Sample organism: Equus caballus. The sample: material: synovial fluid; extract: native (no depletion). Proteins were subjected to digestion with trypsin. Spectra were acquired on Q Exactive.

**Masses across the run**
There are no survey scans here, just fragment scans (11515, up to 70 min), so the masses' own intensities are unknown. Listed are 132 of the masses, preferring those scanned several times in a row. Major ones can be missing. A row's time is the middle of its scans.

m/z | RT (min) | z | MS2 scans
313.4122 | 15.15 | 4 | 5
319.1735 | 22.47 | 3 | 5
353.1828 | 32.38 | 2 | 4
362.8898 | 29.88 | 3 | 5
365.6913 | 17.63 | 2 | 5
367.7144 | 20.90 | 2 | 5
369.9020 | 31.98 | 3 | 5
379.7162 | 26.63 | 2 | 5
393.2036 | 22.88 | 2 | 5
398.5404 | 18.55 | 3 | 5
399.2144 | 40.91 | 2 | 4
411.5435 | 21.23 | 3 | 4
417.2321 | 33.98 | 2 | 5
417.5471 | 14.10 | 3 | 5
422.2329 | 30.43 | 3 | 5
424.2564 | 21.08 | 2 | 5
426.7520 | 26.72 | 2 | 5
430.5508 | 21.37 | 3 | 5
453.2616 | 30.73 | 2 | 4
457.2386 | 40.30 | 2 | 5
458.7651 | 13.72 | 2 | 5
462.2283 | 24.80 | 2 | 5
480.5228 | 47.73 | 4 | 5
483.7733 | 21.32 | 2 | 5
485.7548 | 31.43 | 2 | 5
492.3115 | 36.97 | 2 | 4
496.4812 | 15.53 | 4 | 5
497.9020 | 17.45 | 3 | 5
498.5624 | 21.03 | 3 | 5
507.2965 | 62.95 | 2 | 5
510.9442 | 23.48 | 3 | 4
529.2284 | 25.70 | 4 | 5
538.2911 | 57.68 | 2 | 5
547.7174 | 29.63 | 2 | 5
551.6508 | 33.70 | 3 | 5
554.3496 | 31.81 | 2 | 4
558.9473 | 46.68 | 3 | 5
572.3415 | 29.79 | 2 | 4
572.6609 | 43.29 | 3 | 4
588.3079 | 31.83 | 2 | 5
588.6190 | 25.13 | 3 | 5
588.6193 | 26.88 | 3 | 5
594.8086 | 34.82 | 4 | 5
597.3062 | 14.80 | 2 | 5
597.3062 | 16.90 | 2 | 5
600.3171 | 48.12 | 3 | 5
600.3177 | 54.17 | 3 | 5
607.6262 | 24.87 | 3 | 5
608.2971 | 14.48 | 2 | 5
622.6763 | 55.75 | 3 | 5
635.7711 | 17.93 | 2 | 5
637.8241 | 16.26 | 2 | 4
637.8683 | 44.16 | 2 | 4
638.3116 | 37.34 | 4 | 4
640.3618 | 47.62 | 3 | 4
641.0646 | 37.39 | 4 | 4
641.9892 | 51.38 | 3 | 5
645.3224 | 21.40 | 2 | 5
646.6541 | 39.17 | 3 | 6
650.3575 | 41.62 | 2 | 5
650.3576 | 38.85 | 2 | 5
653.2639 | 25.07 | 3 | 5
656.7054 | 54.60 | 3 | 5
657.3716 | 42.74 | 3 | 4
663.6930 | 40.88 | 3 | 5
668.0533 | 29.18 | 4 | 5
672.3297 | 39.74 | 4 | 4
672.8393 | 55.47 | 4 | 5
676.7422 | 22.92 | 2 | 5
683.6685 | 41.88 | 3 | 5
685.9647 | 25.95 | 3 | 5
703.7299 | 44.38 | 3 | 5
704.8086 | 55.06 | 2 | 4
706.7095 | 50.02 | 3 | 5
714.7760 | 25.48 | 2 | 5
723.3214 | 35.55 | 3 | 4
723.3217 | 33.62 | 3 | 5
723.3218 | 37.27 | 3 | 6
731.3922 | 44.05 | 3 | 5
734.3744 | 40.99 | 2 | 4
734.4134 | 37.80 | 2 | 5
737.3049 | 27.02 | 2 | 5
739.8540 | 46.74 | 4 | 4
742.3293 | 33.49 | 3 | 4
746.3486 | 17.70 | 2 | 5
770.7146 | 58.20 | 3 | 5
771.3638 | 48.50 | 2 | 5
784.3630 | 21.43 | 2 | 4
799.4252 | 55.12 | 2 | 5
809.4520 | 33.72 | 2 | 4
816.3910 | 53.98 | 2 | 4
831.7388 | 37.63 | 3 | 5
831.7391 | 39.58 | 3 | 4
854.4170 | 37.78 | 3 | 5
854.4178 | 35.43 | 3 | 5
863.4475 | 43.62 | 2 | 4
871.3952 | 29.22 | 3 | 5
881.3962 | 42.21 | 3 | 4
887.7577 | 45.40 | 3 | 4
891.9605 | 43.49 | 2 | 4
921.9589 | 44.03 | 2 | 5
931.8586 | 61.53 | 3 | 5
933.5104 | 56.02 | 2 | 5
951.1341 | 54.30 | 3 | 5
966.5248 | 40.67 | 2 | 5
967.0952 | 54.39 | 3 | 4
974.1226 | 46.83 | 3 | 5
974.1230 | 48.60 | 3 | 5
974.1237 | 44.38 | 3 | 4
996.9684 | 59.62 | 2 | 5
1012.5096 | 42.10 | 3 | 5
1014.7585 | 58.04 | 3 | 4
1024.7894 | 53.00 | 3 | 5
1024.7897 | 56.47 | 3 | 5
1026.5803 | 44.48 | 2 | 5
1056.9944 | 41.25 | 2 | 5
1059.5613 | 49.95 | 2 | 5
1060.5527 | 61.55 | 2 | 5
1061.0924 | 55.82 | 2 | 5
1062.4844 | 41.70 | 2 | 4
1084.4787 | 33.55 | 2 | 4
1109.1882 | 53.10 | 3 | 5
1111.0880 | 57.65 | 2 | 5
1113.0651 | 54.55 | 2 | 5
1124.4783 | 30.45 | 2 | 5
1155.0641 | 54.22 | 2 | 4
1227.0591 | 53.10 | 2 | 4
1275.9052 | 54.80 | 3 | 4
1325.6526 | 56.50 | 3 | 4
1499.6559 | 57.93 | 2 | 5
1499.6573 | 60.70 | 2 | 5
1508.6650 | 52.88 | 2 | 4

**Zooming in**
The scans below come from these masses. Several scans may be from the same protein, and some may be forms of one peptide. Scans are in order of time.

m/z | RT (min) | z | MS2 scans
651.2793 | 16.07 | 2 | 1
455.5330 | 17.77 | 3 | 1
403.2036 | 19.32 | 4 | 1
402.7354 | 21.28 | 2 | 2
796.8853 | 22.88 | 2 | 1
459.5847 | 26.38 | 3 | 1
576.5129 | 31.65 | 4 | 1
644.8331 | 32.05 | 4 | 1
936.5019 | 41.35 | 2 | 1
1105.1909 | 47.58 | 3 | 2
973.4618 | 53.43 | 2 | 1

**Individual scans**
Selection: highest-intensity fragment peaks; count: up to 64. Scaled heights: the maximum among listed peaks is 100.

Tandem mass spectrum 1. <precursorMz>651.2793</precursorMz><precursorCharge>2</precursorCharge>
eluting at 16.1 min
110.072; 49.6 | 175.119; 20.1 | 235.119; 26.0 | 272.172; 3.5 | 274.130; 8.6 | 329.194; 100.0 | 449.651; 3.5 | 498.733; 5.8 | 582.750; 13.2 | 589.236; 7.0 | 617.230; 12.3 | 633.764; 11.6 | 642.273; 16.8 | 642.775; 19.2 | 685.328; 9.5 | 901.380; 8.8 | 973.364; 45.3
Marked peaks: 175.119: y1 +R | 272.172: y2 +P | 329.194: y3 +G | 685.328: y7 | 582.750: y12++ | 235.119: b2 +HP | 617.230: b6 | 973.364: b10 | 274.130: b3-H2O | 589.236: a6 | 642.273: precursor-H2O++ | 110.072: imm. H | 642.775: precursor-H2O++ isotope
Best hit: HPGSSEPGSDGPR and a sodium ion in place of a proton (+21.982 Da), position not fixed by the fragments - probable

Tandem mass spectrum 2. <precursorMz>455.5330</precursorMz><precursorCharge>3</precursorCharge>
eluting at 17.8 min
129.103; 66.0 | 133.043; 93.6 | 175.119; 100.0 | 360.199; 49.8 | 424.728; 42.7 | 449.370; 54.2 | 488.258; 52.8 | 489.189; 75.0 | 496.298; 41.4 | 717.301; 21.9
Marked peaks: 175.119: y1 +R | 360.199: y3 +GQ | 488.258: y5 +GA | 489.189: b4 | 717.301: b6 +LD | 133.043: a1
Best hit: C(cam)RGDLDC(cam)GAGQR - probable

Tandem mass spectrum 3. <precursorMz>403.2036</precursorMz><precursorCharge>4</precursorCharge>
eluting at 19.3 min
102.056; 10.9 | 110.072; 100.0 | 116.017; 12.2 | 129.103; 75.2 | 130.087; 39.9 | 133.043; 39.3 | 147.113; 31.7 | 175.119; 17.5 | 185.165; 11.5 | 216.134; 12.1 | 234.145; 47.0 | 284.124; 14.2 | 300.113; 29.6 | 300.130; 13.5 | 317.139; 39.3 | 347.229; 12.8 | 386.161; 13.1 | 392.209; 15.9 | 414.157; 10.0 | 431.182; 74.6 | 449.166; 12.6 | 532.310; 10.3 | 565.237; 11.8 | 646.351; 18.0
Marked peaks: 147.113: y1 +K | 234.145: y2 +S | 347.229: y3 +I | 532.310: y5 +GQ | 646.351: y6 +N | 392.209: y7++ +H | 317.139: b2 +C(cam)R | 431.182: b3 +N | 129.103: y1-H2O | 130.087: y1-NH3 | 216.134: y2-H2O | 300.113: b2-NH3 | 414.157: b3-NH3 | 284.124: b5-H2O++ | 133.043: a1 | 300.130: internal-NGQ | 102.056: imm. E | 110.072: imm. H
Best hit: C(cam)RNPGELHNGQISK - confident

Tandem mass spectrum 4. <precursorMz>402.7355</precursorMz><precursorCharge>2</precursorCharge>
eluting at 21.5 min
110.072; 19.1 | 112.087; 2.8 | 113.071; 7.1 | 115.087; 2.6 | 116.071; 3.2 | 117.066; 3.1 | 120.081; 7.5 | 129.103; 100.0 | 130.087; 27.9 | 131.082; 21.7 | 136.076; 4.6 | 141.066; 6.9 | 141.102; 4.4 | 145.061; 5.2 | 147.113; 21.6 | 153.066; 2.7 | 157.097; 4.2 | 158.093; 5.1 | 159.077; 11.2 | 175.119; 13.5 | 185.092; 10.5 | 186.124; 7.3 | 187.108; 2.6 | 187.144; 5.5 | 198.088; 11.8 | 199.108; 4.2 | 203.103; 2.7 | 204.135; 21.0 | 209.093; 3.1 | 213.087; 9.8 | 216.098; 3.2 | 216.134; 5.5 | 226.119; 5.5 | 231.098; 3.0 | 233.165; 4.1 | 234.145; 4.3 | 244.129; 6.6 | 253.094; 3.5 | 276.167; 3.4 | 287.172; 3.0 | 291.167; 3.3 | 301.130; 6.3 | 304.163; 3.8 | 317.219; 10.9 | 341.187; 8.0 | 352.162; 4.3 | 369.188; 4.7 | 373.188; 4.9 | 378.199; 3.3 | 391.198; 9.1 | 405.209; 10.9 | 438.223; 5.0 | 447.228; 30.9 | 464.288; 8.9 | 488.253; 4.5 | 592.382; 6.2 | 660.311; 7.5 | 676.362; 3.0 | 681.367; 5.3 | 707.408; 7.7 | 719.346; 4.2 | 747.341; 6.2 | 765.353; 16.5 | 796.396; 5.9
Marked peaks: 147.113: y1 +K | 204.135: y2 +G | 317.219: y3 +I | 464.288: y4 +F | 676.362: y6 +DP | 244.129: b2 +KD | 341.187: b3 +P | 488.253: b4 +F | 129.103: y1-H2O | 130.087: y1-NH3 | 186.124: y2-H2O | 187.108: y2-NH3 | 226.119: b2-H2O | 216.134: a2 | 120.081: imm. F
Best hit: KDPFIGK - confident

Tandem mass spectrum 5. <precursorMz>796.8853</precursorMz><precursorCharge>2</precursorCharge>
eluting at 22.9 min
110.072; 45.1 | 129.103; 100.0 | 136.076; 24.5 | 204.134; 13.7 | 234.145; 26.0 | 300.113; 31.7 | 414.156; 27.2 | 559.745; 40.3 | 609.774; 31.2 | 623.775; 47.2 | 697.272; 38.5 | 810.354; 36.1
Relative to scan 3, the neutral mass is about 17.03 Da lighter. Shared peaks include scan 3's y2. Moved by the same mass: scan 3's b2 to 300.113, b3 to 414.156.
Marked peaks: 234.145: y2 +SK | 300.113: b2 +C(pyrocam)R | 414.156: b3 +N | 697.272: b6 +PGE | 810.354: b7 +L | 559.745: b10++ +HNG | 623.775: b11++ +Q | 129.103: y1-H2O | 110.072: imm. H
Best hit: C(pyrocam)RNPGELHNGQISK - likely

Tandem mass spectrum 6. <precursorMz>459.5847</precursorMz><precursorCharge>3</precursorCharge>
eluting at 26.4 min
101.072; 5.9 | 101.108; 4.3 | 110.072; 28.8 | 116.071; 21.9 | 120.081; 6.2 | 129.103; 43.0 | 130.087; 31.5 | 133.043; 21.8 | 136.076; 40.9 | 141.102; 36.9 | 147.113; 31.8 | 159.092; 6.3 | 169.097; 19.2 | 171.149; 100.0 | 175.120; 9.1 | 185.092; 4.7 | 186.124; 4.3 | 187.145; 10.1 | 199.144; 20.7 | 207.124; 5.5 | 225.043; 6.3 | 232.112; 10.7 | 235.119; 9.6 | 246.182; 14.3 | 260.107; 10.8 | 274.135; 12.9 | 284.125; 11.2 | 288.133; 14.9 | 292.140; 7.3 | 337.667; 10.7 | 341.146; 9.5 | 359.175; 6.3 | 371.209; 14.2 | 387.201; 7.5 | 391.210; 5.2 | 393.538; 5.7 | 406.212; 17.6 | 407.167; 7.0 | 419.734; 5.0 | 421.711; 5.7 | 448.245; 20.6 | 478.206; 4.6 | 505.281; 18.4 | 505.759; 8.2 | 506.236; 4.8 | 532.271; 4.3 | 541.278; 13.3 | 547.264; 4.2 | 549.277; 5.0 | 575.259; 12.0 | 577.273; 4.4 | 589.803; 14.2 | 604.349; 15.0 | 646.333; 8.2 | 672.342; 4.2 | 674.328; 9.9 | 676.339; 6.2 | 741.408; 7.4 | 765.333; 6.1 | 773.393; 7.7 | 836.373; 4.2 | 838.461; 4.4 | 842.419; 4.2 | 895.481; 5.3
Marked peaks: 147.113: y1 +K | 246.182: y2 +V | 406.212: y3 +C(cam) | 505.281: y4 +V | 604.349: y5 +V | 741.408: y6 +H | 371.209: y6++ | 838.461: y7 +P | 419.734: y7++ | 895.481: y8 +G | 448.245: y8++ | 505.759: y9++ +D | 541.278: y10++ +A | 589.803: y11++ +P | 393.538: y11+++ | 199.144: b2 +VV | 773.393: b8 | 387.201: b8++ | 129.103: y1-H2O | 130.087: y1-NH3 | 532.271: y10-H2O++ | 171.149: a2 | 141.102: internal-PA-CO | 169.097: internal-PA | 207.124: internal-PH-CO | 232.112: internal-VC(cam)-CO | 235.119: internal-PH | 260.107: internal-VC(cam) | 284.125: internal-PAD | 292.140: internal-GPH | 341.146: internal-PADG | 359.175: internal-VVC(cam) | 391.210: internal-GPHV | 407.167: internal-DGPH | 575.259: internal-PADGPH | 101.108: imm. K | 110.072: imm. H | 133.043: imm. C(cam)
Best hit: VVPADGPHVVC(cam)VK - likely

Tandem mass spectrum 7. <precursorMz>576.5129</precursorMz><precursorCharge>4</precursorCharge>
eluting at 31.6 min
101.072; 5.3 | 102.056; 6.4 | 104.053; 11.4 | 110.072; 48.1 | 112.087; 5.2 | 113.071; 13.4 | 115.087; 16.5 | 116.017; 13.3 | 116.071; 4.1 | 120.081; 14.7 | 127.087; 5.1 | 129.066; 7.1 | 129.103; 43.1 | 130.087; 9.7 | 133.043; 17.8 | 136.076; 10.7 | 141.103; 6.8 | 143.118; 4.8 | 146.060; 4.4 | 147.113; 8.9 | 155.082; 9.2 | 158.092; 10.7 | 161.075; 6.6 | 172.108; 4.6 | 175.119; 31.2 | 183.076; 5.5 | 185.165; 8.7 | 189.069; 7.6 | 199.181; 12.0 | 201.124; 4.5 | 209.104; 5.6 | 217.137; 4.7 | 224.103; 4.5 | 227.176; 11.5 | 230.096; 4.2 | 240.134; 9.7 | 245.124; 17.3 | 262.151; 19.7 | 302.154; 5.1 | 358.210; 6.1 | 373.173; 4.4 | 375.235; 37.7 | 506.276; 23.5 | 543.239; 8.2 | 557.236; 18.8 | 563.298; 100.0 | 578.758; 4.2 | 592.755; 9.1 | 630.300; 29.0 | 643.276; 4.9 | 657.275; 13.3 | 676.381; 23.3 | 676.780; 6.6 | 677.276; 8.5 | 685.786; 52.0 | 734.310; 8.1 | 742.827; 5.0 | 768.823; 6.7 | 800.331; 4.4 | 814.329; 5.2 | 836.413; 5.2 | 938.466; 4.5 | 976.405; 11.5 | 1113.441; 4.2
Marked peaks: 175.119: y1 +R | 262.151: y2 +S | 375.235: y3 +I | 506.276: y4 +M | 563.298: y5 +G | 676.381: y6 +L | 836.413: y7 +C(cam) | 373.173: b3 +KED | 976.405: b8 | 557.236: b9++ +H | 592.755: b10++ +A | 657.275: b11++ +E | 685.786: b12++ +G | 734.310: b13++ +P | 814.329: b14++ +C(cam) | 158.092: y1-NH3 | 245.124: y2-NH3 | 358.210: y3-NH3 | 240.134: b2-H2O | 676.780: b12-H2O++ | 677.276: b12-NH3++ | 127.087: internal-GP-CO | 155.082: internal-GP | 161.075: internal-GM-CO | 189.069: internal-GM | 201.124: internal-IS | 209.104: internal-HA | 302.154: internal-LGM | 101.072: imm. Q | 102.056: imm. E | 104.053: imm. M | 110.072: imm. H | 112.087: imm. R-NH3 | 133.043: imm. C(cam)
Best hit: KEDSC(cam)QLDHAEGPC(cam)LGMISR - confident

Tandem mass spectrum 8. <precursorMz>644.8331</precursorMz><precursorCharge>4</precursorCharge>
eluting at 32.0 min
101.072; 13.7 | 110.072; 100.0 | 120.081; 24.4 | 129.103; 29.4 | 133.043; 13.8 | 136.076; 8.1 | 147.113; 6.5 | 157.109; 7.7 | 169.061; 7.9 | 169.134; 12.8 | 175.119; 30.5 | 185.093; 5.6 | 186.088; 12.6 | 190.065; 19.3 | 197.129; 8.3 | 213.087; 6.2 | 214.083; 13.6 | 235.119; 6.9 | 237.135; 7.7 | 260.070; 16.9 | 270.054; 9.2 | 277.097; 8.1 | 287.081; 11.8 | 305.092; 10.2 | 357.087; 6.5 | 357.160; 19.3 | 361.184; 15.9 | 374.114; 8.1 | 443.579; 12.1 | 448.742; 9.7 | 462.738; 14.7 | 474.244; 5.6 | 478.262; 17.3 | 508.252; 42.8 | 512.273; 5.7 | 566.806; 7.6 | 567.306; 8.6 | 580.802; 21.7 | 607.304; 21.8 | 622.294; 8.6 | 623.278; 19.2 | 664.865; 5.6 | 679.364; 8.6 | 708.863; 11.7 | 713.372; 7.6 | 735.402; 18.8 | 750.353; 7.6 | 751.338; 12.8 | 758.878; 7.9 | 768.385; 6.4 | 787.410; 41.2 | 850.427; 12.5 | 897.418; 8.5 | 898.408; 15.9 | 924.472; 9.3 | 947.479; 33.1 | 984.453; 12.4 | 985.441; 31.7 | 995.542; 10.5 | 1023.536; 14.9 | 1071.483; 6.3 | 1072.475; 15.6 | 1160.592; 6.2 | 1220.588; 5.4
Marked peaks: 175.119: y1 +R | 478.262: y4 +TTT | 607.304: y5 +E | 735.402: y6 +K | 850.427: y7 +D | 947.479: y8 +P | 474.244: y8++ | 1220.588: y10 +C(cam)L | 708.863: y12++ +PV | 787.410: b7 | 924.472: b8 +H | 462.738: b8++ | 1023.536: b9 +V | 512.273: b9++ | 1160.592: b10 +H | 580.802: b10++ | 758.878: b13++ +PVC(cam) | 157.109: y1-H2O | 768.385: y13-H2O++ | 237.135: b2-NH3 | 995.542: a9 | 169.134: internal-PV-CO | 185.093: internal-PD-CO | 197.129: internal-PV | 213.087: internal-PD | 235.119: internal-HP | 357.160: internal-PVC(cam) | 110.072: imm. H | 120.081: imm. F | 133.043: imm. C(cam)
Best hit: RPIAFSDHVHPVC(cam)LPDKETTTR - confident

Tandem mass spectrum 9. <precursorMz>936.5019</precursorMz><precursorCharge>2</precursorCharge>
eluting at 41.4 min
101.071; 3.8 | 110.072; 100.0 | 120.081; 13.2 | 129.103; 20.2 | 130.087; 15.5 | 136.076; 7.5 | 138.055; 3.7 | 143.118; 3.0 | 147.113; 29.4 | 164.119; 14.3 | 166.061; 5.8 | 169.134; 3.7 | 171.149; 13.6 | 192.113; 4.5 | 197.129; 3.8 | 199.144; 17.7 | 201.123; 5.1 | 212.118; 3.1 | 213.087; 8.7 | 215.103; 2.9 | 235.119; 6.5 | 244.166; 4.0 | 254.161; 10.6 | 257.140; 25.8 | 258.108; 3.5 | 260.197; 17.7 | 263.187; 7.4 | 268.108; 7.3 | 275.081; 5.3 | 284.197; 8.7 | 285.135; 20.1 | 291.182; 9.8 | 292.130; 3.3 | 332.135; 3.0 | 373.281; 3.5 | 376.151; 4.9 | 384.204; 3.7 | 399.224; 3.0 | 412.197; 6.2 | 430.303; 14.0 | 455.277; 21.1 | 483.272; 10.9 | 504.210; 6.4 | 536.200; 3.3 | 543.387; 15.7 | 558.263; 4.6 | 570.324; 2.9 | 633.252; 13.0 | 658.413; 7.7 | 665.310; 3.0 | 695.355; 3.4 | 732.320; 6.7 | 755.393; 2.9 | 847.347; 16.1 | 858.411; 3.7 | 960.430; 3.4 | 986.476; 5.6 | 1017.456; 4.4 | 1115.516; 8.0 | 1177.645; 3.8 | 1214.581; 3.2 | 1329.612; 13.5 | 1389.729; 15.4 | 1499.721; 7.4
Marked peaks: 147.113: y1 +K | 260.197: y2 +I | 373.281: y3 +L | 430.303: y4 +G | 543.387: y5 +I | 658.413: y6 +D | 1177.645: y10 | 1389.729: y12 +PD | 199.144: b2 +VV | 483.272: b4 +FH | 695.355: b6 +PD | 858.411: b7 +Y | 986.476: b8 +Q | 1115.516: b9 +E | 558.263: b9++ | 1214.581: b10 +V | 1329.612: b11 +D | 665.310: b11++ | 1499.721: b13 +IG | 129.103: y1-H2O | 130.087: y1-NH3 | 171.149: a2 | 455.277: a4 | 213.087: internal-PD | 215.103: internal-VD | 235.119: internal-HP | 257.140: internal-FH-CO | 258.108: internal-QE | 284.197: internal-IGL | 285.135: internal-FH | 292.130: internal-YQ | 376.151: internal-PDY | 384.204: internal-VFH | 399.224: internal-DIGL | 504.210: internal-PDYQ | 536.200: internal-DYQE | 633.252: internal-PDYQE | 732.320: internal-PDYQEV | 101.071: imm. Q | 110.072: imm. H | 120.081: imm. F | 136.076: imm. Y
Best hit: VVFHPDYQEVDIGLIK - confident

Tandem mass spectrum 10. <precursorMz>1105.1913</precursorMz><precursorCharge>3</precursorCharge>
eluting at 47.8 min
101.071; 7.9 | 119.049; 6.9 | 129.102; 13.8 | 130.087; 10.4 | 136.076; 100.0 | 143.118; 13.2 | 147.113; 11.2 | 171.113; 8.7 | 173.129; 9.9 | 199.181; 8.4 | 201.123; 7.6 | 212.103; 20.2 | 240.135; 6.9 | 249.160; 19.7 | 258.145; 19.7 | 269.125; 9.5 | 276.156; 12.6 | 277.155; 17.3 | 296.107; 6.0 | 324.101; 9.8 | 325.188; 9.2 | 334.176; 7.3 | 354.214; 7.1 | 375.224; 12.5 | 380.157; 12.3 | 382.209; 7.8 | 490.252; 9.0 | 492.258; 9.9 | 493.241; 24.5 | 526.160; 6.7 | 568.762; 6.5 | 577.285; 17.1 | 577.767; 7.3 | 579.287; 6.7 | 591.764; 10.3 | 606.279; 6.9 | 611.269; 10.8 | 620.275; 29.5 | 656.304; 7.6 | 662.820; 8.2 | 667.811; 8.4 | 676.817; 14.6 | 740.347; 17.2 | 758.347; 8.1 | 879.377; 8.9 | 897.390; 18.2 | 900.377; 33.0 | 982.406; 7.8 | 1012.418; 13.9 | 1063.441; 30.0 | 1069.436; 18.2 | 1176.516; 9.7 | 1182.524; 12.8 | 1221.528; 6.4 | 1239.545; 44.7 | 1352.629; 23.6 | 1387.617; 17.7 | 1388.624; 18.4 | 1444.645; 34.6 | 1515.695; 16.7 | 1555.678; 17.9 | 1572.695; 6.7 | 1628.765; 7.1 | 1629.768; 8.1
Marked peaks: 147.113: y1 +K | 276.156: y2 +E | 375.224: y3 +V | 490.252: y4 +D | 577.285: y5 +S | 740.347: y6 +Y | 900.377: y7 +C(cam) | 1063.441: y8 +Y | 1176.516: y9 +L | 1387.617: y11 +PN | 1444.645: y12 +G | 1572.695: y13 +Q | 201.123: b2 +SL | 258.145: b3 +G | 492.258: b5 +PH | 579.287: b6 +S | 897.390: b9 +C(cam)SA | 1012.418: b10 +N(deam) | 1069.436: b11 +G | 1182.524: b12 +L | 591.764: b12++ | 1239.545: b13 +G | 620.275: b13++ | 1352.629: b14 +L | 676.817: b14++ | 1515.695: b15 +Y | 758.347: b15++ | 1628.765: b16 +L | 129.102: y1-H2O | 130.087: y1-NH3 | 1555.678: y13-NH3 | 240.135: b3-H2O | 879.377: b9-H2O | 1221.528: b13-H2O | 611.269: b13-H2O++ | 667.811: b14-H2O++ | 173.129: a2 | 143.118: internal-LG-CO | 171.113: internal-LG | 212.103: internal-PN | 249.160: internal-LY-CO | 269.125: internal-GPN | 277.155: internal-LY | 296.107: internal-YC(cam)-CO | 324.101: internal-YC(cam) | 325.188: internal-PNL | 334.176: internal-GLY | 382.209: internal-GPNL | 526.160: internal-C(cam)YSD | 101.071: imm. Q | 136.076: imm. Y | 1388.624: y11 isotope | 1629.768: b16 isotope
Best hit: SLGPHSC(cam)SAN(deam)GLGLYLIQGPNLYC(cam)YSDVEK - confident

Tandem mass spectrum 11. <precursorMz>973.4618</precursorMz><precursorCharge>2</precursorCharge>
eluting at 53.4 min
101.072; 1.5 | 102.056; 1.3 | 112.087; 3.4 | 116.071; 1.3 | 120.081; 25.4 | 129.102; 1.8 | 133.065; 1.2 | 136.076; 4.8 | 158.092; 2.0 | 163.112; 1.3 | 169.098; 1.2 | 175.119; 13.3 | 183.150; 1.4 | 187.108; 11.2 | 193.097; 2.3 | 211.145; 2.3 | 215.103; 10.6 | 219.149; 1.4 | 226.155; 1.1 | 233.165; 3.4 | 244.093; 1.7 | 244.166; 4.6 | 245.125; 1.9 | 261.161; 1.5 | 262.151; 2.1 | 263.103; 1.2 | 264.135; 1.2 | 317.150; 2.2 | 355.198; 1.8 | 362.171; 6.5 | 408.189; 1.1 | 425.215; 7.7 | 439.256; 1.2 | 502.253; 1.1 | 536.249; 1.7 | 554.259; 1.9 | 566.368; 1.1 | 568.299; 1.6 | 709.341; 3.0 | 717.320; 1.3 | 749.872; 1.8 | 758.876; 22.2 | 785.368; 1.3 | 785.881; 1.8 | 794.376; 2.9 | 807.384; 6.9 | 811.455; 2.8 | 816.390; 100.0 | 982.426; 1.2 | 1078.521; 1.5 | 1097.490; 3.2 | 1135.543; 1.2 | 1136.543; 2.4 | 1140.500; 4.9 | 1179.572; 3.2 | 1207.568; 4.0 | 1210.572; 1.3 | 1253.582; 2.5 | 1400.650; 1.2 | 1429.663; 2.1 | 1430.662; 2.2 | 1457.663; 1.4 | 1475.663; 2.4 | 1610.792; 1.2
Marked peaks: 175.119: y1 +R | 262.151: y2 +S | 1097.490: b9 | 1253.582: b10 +R | 807.384: b13++ +LC(cam)S | 158.092: y1-NH3 | 245.125: y2-NH3 | 129.102: a2 | 102.056: imm. E | 112.087: imm. R-NH3 | 120.081: imm. F | 136.076: imm. Y
Best hit: VGM(ox)EFPYKERLC(cam)SASR - unlikely; alternatively KGVC(cam)EEISGTYEKTDTK via the M+1 peak - unlikely

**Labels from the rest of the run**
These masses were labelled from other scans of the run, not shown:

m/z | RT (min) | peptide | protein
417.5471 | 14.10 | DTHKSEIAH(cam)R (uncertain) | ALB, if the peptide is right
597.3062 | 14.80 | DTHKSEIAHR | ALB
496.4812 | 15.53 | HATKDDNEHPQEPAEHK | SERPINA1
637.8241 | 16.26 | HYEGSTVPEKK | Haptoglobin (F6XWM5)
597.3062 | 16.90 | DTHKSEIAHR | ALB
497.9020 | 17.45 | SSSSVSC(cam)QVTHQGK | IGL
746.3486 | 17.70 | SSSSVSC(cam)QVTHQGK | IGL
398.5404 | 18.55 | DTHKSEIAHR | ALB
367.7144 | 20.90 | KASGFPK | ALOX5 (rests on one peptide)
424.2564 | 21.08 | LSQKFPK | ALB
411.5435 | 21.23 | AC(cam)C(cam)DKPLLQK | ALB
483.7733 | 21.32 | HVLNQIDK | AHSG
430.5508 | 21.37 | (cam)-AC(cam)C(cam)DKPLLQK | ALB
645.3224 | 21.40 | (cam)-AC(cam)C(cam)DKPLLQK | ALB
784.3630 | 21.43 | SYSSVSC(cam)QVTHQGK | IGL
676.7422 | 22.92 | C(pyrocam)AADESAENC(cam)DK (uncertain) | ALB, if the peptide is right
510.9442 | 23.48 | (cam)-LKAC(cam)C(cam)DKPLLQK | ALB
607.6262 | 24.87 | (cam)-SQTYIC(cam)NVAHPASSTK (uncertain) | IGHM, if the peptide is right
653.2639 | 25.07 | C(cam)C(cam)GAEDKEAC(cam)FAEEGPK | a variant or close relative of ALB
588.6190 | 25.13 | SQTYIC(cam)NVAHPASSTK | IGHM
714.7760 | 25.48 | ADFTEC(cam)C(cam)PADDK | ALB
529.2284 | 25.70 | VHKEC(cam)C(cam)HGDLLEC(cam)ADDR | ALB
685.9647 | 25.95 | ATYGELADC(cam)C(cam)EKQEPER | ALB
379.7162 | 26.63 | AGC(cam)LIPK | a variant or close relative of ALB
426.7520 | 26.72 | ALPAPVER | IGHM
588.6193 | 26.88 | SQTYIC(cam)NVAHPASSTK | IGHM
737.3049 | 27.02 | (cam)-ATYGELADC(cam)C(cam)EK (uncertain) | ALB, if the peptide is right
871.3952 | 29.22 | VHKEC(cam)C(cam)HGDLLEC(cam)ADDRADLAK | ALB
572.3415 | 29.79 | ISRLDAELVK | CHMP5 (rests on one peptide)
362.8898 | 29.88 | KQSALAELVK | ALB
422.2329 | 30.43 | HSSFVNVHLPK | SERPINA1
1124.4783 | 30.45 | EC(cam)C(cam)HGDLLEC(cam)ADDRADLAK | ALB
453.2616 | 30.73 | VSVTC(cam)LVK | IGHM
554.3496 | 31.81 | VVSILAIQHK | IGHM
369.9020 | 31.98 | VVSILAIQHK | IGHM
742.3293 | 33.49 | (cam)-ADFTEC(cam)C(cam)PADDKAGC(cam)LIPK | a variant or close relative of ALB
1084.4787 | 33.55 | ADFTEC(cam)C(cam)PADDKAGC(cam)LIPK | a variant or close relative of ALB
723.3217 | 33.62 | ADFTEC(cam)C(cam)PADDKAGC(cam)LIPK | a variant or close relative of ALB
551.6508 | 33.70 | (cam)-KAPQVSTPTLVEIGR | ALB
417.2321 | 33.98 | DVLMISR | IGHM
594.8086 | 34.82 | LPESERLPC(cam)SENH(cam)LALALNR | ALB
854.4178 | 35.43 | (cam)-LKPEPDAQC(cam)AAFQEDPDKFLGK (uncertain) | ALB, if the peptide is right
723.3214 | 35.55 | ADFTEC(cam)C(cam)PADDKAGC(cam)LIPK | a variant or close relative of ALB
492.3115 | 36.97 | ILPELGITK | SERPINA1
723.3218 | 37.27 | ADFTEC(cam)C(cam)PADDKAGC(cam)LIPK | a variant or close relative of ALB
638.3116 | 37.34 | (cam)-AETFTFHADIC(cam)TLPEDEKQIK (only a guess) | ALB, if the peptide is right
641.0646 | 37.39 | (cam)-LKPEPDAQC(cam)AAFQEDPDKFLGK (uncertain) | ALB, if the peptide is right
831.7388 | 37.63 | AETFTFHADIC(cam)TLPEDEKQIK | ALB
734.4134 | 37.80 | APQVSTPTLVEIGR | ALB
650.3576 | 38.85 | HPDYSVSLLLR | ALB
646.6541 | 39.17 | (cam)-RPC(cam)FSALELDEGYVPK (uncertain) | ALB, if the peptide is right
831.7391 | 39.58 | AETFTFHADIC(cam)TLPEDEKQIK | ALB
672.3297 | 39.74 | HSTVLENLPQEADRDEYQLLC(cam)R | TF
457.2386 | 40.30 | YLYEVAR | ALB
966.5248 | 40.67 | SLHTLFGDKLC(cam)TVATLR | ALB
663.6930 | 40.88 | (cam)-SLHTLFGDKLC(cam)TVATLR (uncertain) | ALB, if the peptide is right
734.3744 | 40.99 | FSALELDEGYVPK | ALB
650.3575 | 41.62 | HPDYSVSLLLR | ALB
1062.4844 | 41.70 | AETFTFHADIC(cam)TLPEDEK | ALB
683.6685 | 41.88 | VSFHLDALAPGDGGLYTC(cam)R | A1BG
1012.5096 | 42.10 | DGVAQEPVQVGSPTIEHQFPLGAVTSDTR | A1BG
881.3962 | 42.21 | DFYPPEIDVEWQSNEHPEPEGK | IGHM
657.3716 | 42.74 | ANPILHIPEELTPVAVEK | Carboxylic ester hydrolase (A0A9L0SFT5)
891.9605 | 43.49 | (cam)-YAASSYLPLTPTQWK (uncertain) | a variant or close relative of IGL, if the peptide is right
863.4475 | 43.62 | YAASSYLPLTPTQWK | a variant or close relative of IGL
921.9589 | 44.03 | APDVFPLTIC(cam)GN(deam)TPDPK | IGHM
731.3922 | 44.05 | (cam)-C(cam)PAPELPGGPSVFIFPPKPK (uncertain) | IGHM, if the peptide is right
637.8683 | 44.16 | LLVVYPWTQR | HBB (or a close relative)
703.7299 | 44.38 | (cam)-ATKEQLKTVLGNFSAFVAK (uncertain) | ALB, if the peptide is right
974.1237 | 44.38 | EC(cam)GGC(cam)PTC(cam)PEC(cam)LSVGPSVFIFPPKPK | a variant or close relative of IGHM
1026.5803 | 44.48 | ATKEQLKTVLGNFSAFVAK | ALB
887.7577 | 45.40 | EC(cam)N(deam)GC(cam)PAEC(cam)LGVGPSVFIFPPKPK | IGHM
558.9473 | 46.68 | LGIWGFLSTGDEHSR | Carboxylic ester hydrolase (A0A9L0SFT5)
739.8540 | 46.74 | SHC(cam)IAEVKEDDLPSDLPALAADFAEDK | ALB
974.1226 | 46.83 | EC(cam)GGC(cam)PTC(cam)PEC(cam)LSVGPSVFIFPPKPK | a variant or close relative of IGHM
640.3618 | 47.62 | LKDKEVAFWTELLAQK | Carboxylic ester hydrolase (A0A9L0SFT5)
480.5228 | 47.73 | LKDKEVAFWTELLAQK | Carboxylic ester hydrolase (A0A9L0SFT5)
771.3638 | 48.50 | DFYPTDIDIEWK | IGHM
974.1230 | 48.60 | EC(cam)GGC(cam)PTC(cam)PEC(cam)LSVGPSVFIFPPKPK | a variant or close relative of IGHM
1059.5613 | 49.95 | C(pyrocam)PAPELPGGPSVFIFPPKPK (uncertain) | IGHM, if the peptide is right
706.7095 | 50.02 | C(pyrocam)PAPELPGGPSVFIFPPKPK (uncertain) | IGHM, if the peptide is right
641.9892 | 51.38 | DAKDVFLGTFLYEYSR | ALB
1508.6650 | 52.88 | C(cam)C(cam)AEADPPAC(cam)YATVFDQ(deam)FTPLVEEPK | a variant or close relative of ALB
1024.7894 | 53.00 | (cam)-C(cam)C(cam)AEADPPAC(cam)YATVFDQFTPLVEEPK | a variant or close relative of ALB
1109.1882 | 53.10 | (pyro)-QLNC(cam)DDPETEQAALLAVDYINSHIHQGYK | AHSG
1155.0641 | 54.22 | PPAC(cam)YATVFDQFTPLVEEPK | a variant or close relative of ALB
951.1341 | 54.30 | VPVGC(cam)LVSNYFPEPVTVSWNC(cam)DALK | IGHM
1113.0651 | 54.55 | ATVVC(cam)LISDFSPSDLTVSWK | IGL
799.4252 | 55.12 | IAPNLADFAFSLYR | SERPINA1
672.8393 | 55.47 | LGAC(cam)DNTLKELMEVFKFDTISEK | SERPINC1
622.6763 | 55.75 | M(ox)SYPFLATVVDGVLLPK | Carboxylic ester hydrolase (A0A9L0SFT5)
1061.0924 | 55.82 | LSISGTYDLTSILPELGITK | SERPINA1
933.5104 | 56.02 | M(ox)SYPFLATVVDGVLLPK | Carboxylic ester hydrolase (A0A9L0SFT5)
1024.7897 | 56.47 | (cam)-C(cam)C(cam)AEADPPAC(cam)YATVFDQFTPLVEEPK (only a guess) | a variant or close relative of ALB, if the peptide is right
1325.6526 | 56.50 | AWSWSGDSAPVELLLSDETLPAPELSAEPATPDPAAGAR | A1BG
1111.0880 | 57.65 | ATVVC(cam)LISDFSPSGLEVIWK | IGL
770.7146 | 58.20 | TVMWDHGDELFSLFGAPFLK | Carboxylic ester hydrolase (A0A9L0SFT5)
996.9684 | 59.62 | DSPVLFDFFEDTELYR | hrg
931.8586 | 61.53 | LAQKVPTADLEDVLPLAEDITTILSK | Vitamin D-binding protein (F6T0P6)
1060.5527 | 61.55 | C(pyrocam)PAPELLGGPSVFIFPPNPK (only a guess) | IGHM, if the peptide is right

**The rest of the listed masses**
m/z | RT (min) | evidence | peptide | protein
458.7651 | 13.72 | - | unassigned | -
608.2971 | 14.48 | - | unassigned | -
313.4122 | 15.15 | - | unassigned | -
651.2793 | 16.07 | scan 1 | HPGSSEPGSDGPR with a sodium ion in place of a proton (+21.982 Da); the site is not settled | FGA
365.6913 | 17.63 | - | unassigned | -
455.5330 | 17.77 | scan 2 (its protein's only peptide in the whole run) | C(cam)RGDLDC(cam)GAGQR | WAP domain-containing protein (A0A3Q2KWM2) (rests on one peptide)
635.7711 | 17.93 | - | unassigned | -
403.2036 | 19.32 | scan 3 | C(cam)RNPGELHNGQISK | C4BPA
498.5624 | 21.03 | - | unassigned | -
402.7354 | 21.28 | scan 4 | KDPFIGK | VCAN
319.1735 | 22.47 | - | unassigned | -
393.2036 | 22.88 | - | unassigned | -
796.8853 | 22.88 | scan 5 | C(pyrocam)RNPGELHNGQISK (uncertain) | C4BPA, if the peptide is right
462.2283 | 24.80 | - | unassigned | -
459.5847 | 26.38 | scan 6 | VVPADGPHVVC(cam)VK (uncertain) | -
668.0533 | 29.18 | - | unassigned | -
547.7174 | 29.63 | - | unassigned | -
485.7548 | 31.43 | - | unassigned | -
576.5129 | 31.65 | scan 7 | KEDSC(cam)QLDHAEGPC(cam)LGMISR | AMBP
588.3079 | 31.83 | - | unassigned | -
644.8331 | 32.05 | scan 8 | RPIAFSDHVHPVC(cam)LPDKETTTR | Prothrombin (F7BFJ1)
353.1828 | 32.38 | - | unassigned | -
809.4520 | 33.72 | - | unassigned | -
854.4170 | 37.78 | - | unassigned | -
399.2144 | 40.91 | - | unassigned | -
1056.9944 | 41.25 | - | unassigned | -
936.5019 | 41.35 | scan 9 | VVFHPDYQEVDIGLIK | Haptoglobin (F6XWM5)
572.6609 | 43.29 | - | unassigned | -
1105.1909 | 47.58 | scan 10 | SLGPHSC(cam)SAN(deam)GLGLYLIQGPNLYC(cam)YSDVEK | HPX
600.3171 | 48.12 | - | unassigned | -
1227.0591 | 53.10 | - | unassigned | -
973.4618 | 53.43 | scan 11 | VGM(ox)EFPYKERLC(cam)SASR (only a guess) | -
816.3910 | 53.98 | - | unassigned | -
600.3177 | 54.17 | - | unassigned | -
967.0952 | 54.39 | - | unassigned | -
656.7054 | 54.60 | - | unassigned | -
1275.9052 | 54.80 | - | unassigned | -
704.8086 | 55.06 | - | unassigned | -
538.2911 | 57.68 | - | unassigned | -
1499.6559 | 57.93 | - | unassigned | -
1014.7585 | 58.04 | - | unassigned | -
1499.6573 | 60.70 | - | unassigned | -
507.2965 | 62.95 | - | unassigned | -